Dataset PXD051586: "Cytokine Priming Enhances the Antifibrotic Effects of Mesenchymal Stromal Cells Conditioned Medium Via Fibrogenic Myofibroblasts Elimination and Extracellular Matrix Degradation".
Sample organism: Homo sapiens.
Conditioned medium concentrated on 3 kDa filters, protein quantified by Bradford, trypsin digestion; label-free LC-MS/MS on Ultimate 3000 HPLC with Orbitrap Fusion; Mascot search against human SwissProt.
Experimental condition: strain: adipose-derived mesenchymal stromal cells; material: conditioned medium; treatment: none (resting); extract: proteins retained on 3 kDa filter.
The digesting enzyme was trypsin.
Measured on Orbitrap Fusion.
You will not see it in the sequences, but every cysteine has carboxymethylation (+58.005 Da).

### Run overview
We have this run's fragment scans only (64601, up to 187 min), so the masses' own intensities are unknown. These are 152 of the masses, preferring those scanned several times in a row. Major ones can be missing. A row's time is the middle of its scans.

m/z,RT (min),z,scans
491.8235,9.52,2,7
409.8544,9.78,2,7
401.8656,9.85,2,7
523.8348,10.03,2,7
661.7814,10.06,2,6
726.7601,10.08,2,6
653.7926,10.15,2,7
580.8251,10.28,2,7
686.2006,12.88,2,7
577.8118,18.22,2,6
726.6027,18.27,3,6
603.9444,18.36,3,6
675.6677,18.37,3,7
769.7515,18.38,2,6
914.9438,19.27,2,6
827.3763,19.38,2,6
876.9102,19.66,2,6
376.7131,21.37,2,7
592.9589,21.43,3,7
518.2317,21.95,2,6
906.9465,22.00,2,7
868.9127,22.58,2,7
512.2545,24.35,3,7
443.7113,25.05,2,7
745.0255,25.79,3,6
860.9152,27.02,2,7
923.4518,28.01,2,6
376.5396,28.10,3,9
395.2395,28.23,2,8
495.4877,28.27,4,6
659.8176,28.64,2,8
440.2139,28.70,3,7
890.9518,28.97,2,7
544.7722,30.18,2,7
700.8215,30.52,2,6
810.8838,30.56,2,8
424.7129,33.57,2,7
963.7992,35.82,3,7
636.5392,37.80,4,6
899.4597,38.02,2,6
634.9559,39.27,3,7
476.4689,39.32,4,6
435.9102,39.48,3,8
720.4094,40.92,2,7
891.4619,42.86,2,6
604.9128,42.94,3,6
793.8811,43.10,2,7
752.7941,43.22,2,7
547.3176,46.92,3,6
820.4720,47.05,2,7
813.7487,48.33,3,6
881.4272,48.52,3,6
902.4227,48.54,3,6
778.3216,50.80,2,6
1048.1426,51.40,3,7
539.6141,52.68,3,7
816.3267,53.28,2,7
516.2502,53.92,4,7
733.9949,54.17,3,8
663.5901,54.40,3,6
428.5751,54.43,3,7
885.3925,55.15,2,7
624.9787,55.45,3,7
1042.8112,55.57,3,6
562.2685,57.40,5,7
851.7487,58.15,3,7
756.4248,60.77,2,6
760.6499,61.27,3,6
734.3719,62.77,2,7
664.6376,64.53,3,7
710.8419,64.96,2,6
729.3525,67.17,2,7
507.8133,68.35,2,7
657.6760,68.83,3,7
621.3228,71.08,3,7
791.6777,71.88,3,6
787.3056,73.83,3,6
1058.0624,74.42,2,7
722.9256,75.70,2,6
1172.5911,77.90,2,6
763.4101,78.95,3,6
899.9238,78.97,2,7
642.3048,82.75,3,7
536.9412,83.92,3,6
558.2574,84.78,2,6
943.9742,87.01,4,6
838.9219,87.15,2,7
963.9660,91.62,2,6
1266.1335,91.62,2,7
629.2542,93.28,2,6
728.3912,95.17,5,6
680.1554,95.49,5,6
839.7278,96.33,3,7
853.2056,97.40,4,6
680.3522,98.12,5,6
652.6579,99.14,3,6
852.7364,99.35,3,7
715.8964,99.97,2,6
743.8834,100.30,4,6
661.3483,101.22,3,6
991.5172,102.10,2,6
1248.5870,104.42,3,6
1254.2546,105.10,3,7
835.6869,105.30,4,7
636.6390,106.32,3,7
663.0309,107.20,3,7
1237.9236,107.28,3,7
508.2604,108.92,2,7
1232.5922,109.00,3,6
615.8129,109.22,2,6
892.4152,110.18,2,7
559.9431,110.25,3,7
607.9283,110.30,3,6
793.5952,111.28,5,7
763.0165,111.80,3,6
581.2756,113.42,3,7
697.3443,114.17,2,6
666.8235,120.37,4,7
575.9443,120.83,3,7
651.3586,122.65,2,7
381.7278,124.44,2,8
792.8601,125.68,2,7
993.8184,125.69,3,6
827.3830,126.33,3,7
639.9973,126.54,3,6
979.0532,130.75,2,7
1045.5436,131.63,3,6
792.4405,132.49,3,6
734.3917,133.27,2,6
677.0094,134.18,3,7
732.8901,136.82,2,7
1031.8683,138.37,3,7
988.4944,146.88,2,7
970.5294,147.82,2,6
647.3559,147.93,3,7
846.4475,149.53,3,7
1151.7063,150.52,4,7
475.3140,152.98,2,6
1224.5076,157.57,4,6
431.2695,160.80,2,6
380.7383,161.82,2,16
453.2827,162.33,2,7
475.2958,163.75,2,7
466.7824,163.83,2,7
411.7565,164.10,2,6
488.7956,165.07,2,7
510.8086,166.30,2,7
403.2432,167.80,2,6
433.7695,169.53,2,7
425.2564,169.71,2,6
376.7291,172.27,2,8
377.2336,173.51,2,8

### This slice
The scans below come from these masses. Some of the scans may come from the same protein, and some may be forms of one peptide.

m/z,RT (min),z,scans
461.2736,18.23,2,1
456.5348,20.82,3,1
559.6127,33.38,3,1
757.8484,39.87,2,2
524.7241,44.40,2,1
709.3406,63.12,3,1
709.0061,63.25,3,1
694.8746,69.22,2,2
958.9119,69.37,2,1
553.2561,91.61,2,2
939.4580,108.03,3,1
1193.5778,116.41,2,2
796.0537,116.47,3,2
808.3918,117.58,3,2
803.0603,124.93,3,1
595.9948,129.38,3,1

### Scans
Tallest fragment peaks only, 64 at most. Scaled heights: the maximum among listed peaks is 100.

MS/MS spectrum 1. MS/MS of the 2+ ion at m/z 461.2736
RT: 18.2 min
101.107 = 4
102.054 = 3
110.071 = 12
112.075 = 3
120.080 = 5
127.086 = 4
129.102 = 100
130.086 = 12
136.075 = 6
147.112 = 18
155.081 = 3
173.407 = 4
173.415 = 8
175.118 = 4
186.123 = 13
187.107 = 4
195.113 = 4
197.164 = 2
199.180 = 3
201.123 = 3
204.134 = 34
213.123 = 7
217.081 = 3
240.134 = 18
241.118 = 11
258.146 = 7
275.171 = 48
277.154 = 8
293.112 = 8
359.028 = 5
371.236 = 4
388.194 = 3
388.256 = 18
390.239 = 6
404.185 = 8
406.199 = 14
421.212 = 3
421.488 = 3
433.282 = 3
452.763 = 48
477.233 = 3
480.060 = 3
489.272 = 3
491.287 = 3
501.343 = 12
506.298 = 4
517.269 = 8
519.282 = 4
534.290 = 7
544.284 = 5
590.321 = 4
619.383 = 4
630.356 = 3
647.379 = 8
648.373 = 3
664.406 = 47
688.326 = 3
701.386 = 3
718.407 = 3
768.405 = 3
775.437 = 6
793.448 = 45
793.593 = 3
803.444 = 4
Fragment annotation: 147.112 = y1 +K, 204.134 = y2 +G, 275.171 = y3 +A, 388.256 = y4 +I, 501.343 = y5 +L, 664.406 = y6 +Y, 793.448 = y7 +E, 258.146 = b2 +KE, 421.212 = b3 +Y, 534.290 = b4 +L, 647.379 = b5 +I, 718.407 = b6 +A, 775.437 = b7 +G, 129.102 = y1-H2O, 130.086 = y1-NH3, 186.123 = y2-H2O, 187.107 = y2-NH3, 371.236 = y4-NH3, 240.134 = b2-H2O, 241.118 = b2-NH3, 404.185 = b3-NH3, 517.269 = b4-NH3, 630.356 = b5-NH3, 701.386 = b6-NH3, 101.107 = a1, 506.298 = a4, 619.383 = a5, 452.763 = precursor-NH3++, 277.154 = int(YL), 293.112 = int(EY), 390.239 = int(YLI), 406.199 = int(EYL), 519.282 = int(EYLI), 102.054 = Imm-E, 136.075 = Imm-Y
Hits:
* KEYLIAGK (0.99)
Protein: Metalloproteinase inhibitor 2 (TIMP2, P16035)

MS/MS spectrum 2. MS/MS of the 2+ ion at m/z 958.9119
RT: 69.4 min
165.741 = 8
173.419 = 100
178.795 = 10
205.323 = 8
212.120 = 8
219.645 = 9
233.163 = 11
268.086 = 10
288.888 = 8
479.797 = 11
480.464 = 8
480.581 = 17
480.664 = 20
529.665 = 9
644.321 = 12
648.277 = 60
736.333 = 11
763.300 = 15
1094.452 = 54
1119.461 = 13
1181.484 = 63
Fragment annotation: 648.277 = y5, 763.300 = y6 +D, 1094.452 = y9 +PYA, 1181.484 = y10 +S, 736.333 = b7, 233.163 = a2
Hits:
* FLCTGGVSPYADPNTCR (0.90)
Protein: Complement factor B (CFB, P00751)

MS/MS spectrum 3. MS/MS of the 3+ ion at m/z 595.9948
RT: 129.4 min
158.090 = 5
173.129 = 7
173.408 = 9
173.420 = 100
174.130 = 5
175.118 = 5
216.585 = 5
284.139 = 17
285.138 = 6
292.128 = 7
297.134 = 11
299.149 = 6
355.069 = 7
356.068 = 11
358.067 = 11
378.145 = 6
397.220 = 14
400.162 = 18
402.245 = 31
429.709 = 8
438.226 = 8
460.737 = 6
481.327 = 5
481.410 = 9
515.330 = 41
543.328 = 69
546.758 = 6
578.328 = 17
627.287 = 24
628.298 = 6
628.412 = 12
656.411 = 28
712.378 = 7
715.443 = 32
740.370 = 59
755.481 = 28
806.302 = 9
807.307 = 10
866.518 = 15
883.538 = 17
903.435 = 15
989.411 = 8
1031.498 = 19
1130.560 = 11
Fragment annotation: no ion series assigned
Hits: not identified

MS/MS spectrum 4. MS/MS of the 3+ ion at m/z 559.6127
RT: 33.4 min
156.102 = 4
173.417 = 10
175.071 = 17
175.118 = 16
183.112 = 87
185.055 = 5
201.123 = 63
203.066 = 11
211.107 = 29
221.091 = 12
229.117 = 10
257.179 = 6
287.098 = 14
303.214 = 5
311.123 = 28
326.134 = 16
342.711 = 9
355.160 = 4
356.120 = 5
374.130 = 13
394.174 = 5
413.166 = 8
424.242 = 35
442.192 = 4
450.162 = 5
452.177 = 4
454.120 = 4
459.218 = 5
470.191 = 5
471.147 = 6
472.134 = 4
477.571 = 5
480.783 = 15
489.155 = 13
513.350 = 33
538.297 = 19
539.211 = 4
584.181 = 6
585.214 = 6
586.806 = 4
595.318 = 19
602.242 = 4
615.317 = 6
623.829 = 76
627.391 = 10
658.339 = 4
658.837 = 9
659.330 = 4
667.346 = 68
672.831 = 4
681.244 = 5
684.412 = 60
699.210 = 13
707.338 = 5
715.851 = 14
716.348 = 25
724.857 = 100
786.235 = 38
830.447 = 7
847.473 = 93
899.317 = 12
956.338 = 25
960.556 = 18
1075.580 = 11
Fragment annotation: 175.118 = y1 +R, 303.214 = y2 +K, 513.350 = y4 +PI, 257.179 = y4++, 627.391 = y5 +N, 684.412 = y6 +G, 342.711 = y6++, 847.473 = y7 +Y, 424.242 = y7++, 960.556 = y8 +I, 480.783 = y8++, 1075.580 = y9 +D, 538.297 = y9++, 595.318 = y10++ +N, 623.829 = y11++ +G, 667.346 = y12++ +S, 724.857 = y13++ +D, 229.117 = b2 +EV, 602.242 = b6, 830.447 = y7-NH3, 586.806 = y10-NH3++, 615.317 = y11-NH3++, 658.339 = y12-H2O++, 658.837 = y12-NH3++, 715.851 = y13-H2O++, 716.348 = y13-NH3++, 211.107 = b2-H2O, 326.134 = b3-H2O, 413.166 = b4-H2O, 470.191 = b5-H2O, 585.214 = b6-NH3, 201.123 = a2, 175.071 = int(DS-CO), 185.055 = int(DS-H2O), 203.066 = int(DS), 221.091 = int(YG), 287.098 = int(GND), 374.130 = int(DSGN)
Hits:
* EVDSGNDIYGNPIKR (0.99)
Protein: Metalloproteinase inhibitor 2 (TIMP2, P16035)

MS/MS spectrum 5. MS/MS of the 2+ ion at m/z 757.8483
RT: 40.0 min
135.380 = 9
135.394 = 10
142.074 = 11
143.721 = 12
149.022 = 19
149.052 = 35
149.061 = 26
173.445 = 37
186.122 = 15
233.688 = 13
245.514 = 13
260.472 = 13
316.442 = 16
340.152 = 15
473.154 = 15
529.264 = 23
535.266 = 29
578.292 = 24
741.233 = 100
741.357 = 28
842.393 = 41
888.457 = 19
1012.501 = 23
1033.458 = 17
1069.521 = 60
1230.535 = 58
Fragment annotation: 578.292 = y6, 741.357 = y7 +Y, 842.393 = y8 +T, 1012.501 = y10 +GL, 1069.521 = y11 +G, 535.266 = y11++, 1230.535 = y12 +C, 186.122 = a3
Hits:
* GGVACGGLTYSSTAGR (0.90)

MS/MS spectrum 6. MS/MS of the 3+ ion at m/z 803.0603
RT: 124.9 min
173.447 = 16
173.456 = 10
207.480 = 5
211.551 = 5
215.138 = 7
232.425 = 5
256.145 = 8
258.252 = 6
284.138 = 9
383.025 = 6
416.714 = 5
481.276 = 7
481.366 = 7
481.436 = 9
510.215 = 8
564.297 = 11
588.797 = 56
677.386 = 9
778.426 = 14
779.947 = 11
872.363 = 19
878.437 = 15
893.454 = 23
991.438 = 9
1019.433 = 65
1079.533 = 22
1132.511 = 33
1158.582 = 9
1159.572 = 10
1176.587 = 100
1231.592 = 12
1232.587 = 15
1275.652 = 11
Fragment annotation: 564.297 = y5, 677.386 = y6 +L, 778.426 = y7 +T, 893.454 = y8 +D, 1079.533 = y9 +W, 1176.587 = y10 +P, 588.797 = y10++, 1275.652 = y11 +V, 872.363 = b7, 1019.433 = b8 +F, 510.215 = b8++, 1132.511 = b9 +I, 1231.592 = b10 +V, 1158.582 = y10-H2O, 1159.572 = y10-NH3, 991.438 = a8, 215.138 = int(IT), 256.145 = int(PW-CO), 284.138 = int(PW), 1232.587 = b10 isotope
Hits:
* MHITLCDFIVPWDTLSTTQK (0.90)
Protein: Metalloproteinase inhibitor 2 (TIMP2, P16035)

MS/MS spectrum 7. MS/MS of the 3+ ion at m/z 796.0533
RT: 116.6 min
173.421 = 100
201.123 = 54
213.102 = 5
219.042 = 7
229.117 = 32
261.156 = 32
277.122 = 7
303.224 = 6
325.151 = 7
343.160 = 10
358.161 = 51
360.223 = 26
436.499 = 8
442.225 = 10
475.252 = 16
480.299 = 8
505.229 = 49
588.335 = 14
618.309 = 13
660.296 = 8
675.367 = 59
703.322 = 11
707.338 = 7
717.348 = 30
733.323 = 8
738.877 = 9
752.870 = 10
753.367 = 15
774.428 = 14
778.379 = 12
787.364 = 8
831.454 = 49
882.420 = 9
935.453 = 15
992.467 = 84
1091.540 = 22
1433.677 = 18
Fragment annotation: 261.156 = y3 +GGK, 360.223 = y4 +V, 475.252 = y5 +D, 588.335 = y6 +L, 675.367 = y7 +S, 774.428 = y8 +V, 831.454 = y9 +G, 992.467 = y10 +C, 1091.540 = y11 +V, 1433.677 = y15, 717.348 = y15++, 752.870 = y16++ +A, 229.117 = b2 +DI, 358.161 = b3 +E, 505.229 = b4 +F, 618.309 = b5 +I, 882.420 = b7 +YT, 935.453 = b8-H2O, 201.123 = a2, 219.042 = int(CG), 343.160 = int(APSS), 442.225 = int(PSSAV), 753.367 = y16++ isotope
Hits:
* DIEFIYTAPSSAVCGVSLDVGGK (0.99)
Protein: Metalloproteinase inhibitor 2 (TIMP2, P16035)

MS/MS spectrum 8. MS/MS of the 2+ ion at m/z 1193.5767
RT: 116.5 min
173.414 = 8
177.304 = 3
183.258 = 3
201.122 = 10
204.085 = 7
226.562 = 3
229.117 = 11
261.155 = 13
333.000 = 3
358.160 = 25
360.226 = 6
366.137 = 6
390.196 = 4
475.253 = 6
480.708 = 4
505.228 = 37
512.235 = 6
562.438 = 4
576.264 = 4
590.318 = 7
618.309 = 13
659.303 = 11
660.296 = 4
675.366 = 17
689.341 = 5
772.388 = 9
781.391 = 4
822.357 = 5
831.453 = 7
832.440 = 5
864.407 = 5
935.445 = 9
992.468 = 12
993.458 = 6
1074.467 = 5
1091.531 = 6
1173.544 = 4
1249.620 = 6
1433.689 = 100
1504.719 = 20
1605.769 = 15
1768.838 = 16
The same neutral mass as scan 7, at another charge and at about the same time. The peaks in common include that scan's y3, y4, y5, y7, y9, y10, y11 and y15.
Fragment annotation: 261.155 = y3 +GGK, 360.226 = y4 +V, 475.253 = y5 +D, 675.366 = y7 +SL, 831.453 = y9 +GV, 992.468 = y10 +C, 1091.531 = y11 +V, 1249.620 = y13 +SA, 1433.689 = y15 +PS, 1504.719 = y16 +A, 1605.769 = y17 +T, 1768.838 = y18 +Y, 229.117 = b2 +DI, 358.160 = b3 +E, 505.228 = b4 +F, 618.309 = b5 +I, 864.407 = b7-H2O, 935.445 = b8-H2O, 201.122 = a2, 590.318 = a5
Hits:
* DIEFIYTAPSSAVCGVSLDVGGK (0.99)
Protein: Metalloproteinase inhibitor 2 (TIMP2, P16035)

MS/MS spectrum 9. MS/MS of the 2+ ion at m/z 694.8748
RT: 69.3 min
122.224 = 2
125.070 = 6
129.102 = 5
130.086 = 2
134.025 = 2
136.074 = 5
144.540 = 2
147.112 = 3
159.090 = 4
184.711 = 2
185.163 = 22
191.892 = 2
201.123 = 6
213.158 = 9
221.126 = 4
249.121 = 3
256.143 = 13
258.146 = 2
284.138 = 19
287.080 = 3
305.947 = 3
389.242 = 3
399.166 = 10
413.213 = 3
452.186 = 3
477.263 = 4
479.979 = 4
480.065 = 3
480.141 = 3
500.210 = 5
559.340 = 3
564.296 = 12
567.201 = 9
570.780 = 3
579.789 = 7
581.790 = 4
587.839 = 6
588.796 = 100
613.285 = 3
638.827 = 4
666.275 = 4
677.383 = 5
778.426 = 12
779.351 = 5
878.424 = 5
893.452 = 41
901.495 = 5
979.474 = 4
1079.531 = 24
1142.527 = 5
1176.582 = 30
Relative to scan 6, the neutral mass is about 1018.42 Da lighter. Shared peaks include that scan's y5, y6, y7, y8, y9, y10 and y10++.
Fragment annotation: 147.112 = y1 +K, 477.263 = y4 +TTQ, 564.296 = y5 +S, 677.383 = y6 +L, 778.426 = y7 +T, 893.452 = y8 +D, 1079.531 = y9 +W, 1176.582 = y10 +P, 588.796 = y10++, 213.158 = b2 +IV, 129.102 = y1-H2O, 130.086 = y1-NH3, 258.146 = y2-NH3, 579.789 = y10-H2O++, 185.163 = a2, 201.123 = int(LS), 256.143 = int(PW-CO), 284.138 = int(PW), 399.166 = int(PWD), 500.210 = int(PWDT), 159.090 = Imm-W
Hits:
* IVPWDTLSTTQK (0.99)
Protein: Metalloproteinase inhibitor 2 (TIMP2, P16035)

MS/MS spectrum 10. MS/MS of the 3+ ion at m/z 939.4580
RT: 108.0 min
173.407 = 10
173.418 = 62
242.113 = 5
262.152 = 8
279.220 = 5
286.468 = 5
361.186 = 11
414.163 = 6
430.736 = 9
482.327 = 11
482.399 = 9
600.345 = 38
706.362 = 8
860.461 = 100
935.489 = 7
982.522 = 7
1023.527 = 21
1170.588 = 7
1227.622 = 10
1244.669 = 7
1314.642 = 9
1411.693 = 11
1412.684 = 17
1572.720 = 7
Fragment annotation: 600.345 = y5, 860.461 = y7 +PY, 430.736 = y7++, 1023.527 = y8 +Y, 1170.588 = y9 +F, 1227.622 = y10 +G, 1314.642 = y11 +S, 1411.693 = y12 +P, 706.362 = y12++, 1572.720 = y13 +C, 982.522 = b9, 1244.669 = b11 +YV, 242.113 = int(PSG)
Hits:
* LLQEGQALEYVCPSGFYPYPVQTR (0.90)
Protein: Complement factor B (CFB, P00751)

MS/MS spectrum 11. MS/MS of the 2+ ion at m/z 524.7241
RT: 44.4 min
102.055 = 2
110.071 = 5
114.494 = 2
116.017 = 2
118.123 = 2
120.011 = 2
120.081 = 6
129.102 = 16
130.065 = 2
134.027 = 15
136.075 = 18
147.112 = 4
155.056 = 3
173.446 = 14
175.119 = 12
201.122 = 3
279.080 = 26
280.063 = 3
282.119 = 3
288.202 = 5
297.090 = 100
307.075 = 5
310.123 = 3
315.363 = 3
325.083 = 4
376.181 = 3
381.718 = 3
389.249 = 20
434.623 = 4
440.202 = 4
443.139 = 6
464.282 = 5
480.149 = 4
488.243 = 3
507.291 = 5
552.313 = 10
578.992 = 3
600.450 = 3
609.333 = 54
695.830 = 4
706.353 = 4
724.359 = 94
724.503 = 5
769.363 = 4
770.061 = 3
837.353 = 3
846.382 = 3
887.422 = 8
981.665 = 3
Fragment annotation: 175.119 = y1 +R, 288.202 = y2 +L, 389.249 = y3 +T, 552.313 = y4 +Y, 609.333 = y5 +G, 724.359 = y6 +D, 887.422 = y7 +Y, 325.083 = b2 +CY, 706.353 = y6-H2O, 307.075 = b2-H2O, 134.027 = a1, 297.090 = a2, 136.075 = Imm-Y
Hits:
* CYDGYTLR (0.99)
Protein: Complement factor B (CFB, P00751)

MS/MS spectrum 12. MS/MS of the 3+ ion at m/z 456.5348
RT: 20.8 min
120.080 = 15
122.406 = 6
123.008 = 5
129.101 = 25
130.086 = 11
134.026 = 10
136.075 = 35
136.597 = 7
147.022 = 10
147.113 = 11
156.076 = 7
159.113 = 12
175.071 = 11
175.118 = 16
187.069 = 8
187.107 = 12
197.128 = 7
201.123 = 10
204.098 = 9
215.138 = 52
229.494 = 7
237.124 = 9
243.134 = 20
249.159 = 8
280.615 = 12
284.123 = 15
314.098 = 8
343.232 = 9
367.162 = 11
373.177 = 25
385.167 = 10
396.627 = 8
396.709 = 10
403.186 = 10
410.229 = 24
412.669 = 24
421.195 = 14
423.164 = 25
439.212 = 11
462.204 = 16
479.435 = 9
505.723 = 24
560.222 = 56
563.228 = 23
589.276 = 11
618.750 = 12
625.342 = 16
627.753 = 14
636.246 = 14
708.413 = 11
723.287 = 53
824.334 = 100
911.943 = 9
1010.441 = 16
Fragment annotation: 175.118 = y1 +R, 423.164 = y3 +CS, 560.222 = y4 +H, 280.615 = y4++, 723.287 = y5 +Y, 824.334 = y6 +T, 412.669 = y6++, 462.204 = y7++ +V, 1010.441 = y8 +S, 505.723 = y8++, 563.228 = y9++ +D, 627.753 = y10++ +E, 243.134 = b2 +LE, 618.750 = y10-H2O++, 215.138 = a2, 159.113 = int(SV-CO), 187.107 = int(SV), 201.123 = int(VT), 136.075 = Imm-Y
Hits:
* LEDSVTYHCSR (0.99)
Protein: Complement factor B (CFB, P00751)

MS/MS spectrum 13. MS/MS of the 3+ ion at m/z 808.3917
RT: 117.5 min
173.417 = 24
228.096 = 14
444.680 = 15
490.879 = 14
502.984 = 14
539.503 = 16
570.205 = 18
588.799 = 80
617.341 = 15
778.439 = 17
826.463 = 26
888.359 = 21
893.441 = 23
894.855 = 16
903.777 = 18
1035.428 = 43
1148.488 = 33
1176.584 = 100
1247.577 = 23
Against scan 6, this peptide measures about 15.99 Da heavier. The peaks in common include that scan's y7, y8, y10 and y10++. Shifted by that mass: that scan's b7 to 888.359, b8 to 1035.428, b10 to 1247.577.
Fragment annotation: 778.439 = y7, 893.441 = y8 +D, 1176.584 = y10 +PW, 588.799 = y10++, 888.359 = b7, 444.680 = b7++, 1035.428 = b8 +F, 1247.577 = b10 +IV
Hits:
* M(ox)HITLCDFIVPWDTLSTTQK (0.90)
Protein: Metalloproteinase inhibitor 2 (TIMP2, P16035)

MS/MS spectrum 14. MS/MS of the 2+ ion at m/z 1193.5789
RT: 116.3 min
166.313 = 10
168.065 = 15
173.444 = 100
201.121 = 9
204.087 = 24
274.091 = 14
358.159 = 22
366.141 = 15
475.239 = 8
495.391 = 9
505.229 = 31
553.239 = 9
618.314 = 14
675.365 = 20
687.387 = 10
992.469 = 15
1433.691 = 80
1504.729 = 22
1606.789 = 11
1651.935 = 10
The same precursor as scan 8 and at about the same time. The peaks in common include scan 8's b3, b4, b5, y7, y10, y15 and y16.
Fragment annotation: 675.365 = y7, 992.469 = y10 +CGV, 1433.691 = y15, 1504.729 = y16 +A, 358.159 = b3 +DIE, 505.229 = b4 +F, 618.314 = b5 +I, 201.121 = a2
Hits:
* DIEFIYTAPSSAVCGVSLDVGGK (0.90)
Protein: Metalloproteinase inhibitor 2 (TIMP2, P16035)

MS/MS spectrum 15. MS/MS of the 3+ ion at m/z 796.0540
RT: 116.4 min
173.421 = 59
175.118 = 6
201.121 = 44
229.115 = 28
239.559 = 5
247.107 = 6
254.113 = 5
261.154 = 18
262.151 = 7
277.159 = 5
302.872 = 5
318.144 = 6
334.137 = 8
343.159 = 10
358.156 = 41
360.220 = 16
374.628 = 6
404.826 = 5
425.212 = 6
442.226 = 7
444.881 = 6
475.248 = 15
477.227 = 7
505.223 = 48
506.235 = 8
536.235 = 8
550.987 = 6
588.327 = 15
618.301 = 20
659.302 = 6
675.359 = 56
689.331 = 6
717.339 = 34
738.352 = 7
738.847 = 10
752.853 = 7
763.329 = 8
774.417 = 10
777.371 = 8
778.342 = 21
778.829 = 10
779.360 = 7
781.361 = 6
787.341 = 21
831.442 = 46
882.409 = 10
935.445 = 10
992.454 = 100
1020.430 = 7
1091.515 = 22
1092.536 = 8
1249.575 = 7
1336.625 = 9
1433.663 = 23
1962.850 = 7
The same neutral mass as scan 8, in a different charge state and at about the same time. The peaks in common include scan 8's y3, y4, y5, y7, y9, y10, y11 and y15.
Fragment annotation: 261.154 = y3 +GGK, 360.220 = y4 +V, 475.248 = y5 +D, 588.327 = y6 +L, 675.359 = y7 +S, 774.417 = y8 +V, 831.442 = y9 +G, 992.454 = y10 +C, 1091.515 = y11 +V, 1336.625 = y14 +SSA, 1433.663 = y15 +P, 717.339 = y15++, 752.853 = y16++ +A, 229.115 = b2 +DI, 358.156 = b3 +E, 505.223 = b4 +F, 618.301 = b5 +I, 781.361 = b6 +Y, 882.409 = b7 +T, 935.445 = b8-H2O, 201.121 = a2, 477.227 = a4, 343.159 = int(APSS), 442.226 = int(PSSAV)
Hits:
* DIEFIYTAPSSAVCGVSLDVGGK (0.99)
Protein: Metalloproteinase inhibitor 2 (TIMP2, P16035)

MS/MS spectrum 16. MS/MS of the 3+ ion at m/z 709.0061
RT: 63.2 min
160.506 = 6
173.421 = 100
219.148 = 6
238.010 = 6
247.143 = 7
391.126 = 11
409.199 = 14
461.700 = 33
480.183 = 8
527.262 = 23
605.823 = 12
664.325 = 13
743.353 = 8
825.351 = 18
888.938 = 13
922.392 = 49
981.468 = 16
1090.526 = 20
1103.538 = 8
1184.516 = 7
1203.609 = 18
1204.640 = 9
Fragment annotation: 664.325 = y6, 825.351 = y7 +C, 922.392 = y8 +P, 461.700 = y8++, 888.938 = y15++, 981.468 = y17++ +GQ, 1090.526 = b9, 1203.609 = b10 +L
Hits:
* YGQTIRPICLPCTEGTTR (0.90)
Protein: Complement factor B (CFB, P00751)

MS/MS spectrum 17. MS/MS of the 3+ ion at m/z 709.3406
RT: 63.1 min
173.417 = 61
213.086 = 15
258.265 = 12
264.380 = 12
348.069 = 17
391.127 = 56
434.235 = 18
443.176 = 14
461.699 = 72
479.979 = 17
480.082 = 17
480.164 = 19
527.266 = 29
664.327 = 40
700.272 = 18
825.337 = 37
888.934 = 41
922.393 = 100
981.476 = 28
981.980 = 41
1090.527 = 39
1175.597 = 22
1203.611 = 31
Fragment annotation: 434.235 = y4, 664.327 = y6 +TE, 825.337 = y7 +C, 922.393 = y8 +P, 461.699 = y8++, 888.934 = y15++, 981.476 = y17++ +GQ, 1090.527 = b9, 1203.611 = b10 +L, 981.980 = y17++ isotope
Hits:
* YGQTIRPICLPCTEGTTR with an M+1 precursor (0.90)
Protein: Complement factor B (CFB, P00751)

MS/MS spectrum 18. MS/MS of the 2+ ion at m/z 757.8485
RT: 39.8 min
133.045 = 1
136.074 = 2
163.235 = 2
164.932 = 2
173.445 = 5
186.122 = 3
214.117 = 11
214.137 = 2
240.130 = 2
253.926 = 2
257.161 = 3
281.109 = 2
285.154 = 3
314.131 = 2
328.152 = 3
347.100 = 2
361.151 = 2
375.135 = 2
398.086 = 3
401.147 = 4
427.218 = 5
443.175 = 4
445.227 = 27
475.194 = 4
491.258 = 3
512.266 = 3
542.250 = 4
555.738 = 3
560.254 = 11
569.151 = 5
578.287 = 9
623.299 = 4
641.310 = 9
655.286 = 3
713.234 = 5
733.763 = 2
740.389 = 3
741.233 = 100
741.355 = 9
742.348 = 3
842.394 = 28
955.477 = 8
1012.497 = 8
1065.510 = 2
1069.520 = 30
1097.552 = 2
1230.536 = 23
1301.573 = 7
Same precursor as scan 5 and at about the same time. Recurring here: that scan's y6, y7, y8, y10, y11 and y12.
Fragment annotation: 491.258 = y5, 578.287 = y6 +S, 741.355 = y7 +Y, 842.394 = y8 +T, 955.477 = y9 +L, 1012.497 = y10 +G, 1069.520 = y11 +G, 1230.536 = y12 +C, 1301.573 = y13 +A, 214.117 = b3 +GGV, 285.154 = b4 +A, 655.286 = b8-H2O, 186.122 = a3, 257.161 = a4, 347.100 = int(ACGG), 136.074 = Imm-Y
Hits:
* GGVACGGLTYSSTAGR (0.99)

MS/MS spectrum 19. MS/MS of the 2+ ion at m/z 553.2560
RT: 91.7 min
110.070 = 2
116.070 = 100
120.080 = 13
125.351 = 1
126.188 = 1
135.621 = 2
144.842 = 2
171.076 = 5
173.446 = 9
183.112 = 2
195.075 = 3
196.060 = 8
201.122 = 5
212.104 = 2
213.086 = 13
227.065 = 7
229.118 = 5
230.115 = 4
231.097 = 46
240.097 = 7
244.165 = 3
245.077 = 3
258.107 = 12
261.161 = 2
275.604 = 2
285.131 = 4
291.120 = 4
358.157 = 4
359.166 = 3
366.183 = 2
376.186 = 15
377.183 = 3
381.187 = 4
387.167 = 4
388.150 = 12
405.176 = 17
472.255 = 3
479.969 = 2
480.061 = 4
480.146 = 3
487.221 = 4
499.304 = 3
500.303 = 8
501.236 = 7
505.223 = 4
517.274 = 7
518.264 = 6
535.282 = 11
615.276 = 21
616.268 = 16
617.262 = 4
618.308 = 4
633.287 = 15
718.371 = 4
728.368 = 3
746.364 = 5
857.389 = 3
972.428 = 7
Fragment annotation: 116.070 = y1 +P, 231.097 = y2 +D, 258.107 = b2 +QE, 405.176 = b3 +F, 518.264 = b4 +L, 633.287 = b5 +D, 746.364 = b6 +I, 213.086 = y2-H2O, 240.097 = b2-H2O, 387.167 = b3-H2O, 388.150 = b3-NH3, 501.236 = b4-NH3, 615.276 = b5-H2O, 728.368 = b6-H2O, 972.428 = b8-H2O, 230.115 = a2, 377.183 = a3, 718.371 = a6, 201.122 = int(LD-CO), 227.065 = int(ED-H2O), 229.118 = int(LD), 245.077 = int(ED), 261.161 = int(FL), 358.157 = int(DIE), 376.186 = int(FLD), 120.080 = Imm-F
Hits:
* QEFLDIEDP (0.99)
Protein: Metalloproteinase inhibitor 2 (TIMP2, P16035)

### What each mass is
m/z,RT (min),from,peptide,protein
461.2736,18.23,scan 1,KEYLIAGK,TIMP2
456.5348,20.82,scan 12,LEDSVTYHCSR,CFB
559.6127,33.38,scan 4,EVDSGNDIYGNPIKR,TIMP2
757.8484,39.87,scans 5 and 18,GGVACGGLTYSSTAGR,-
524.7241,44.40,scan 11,CYDGYTLR,CFB
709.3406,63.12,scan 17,YGQTIRPICLPCTEGTTR with an M+1 precursor,CFB
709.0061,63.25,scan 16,YGQTIRPICLPCTEGTTR,CFB
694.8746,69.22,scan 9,IVPWDTLSTTQK,TIMP2
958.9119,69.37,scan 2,FLCTGGVSPYADPNTCR,CFB
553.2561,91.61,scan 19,QEFLDIEDP,TIMP2
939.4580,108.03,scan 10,LLQEGQALEYVCPSGFYPYPVQTR,CFB
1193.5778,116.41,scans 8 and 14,DIEFIYTAPSSAVCGVSLDVGGK,TIMP2
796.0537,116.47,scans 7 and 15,DIEFIYTAPSSAVCGVSLDVGGK,TIMP2
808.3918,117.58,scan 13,M(ox)HITLCDFIVPWDTLSTTQK,TIMP2
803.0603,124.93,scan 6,MHITLCDFIVPWDTLSTTQK,TIMP2
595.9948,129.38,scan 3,unlabelled,-

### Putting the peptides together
- Scans 1, 4, 6, 7, 8, 9, 13, 14, 15 and 19: 6 peptides of Metalloproteinase inhibitor 2 (TIMP2, P16035). These scans cover residues 54-68, 85-115, 122-141 and 212-220 of its 220 residues.
- Scans 2, 10, 11, 12, 16 and 17: 5 peptides of Complement factor B (CFB, P00751). These scans cover residues 51-74, 131-138, 183-193, 588-605 and 680-696 of its 764 residues.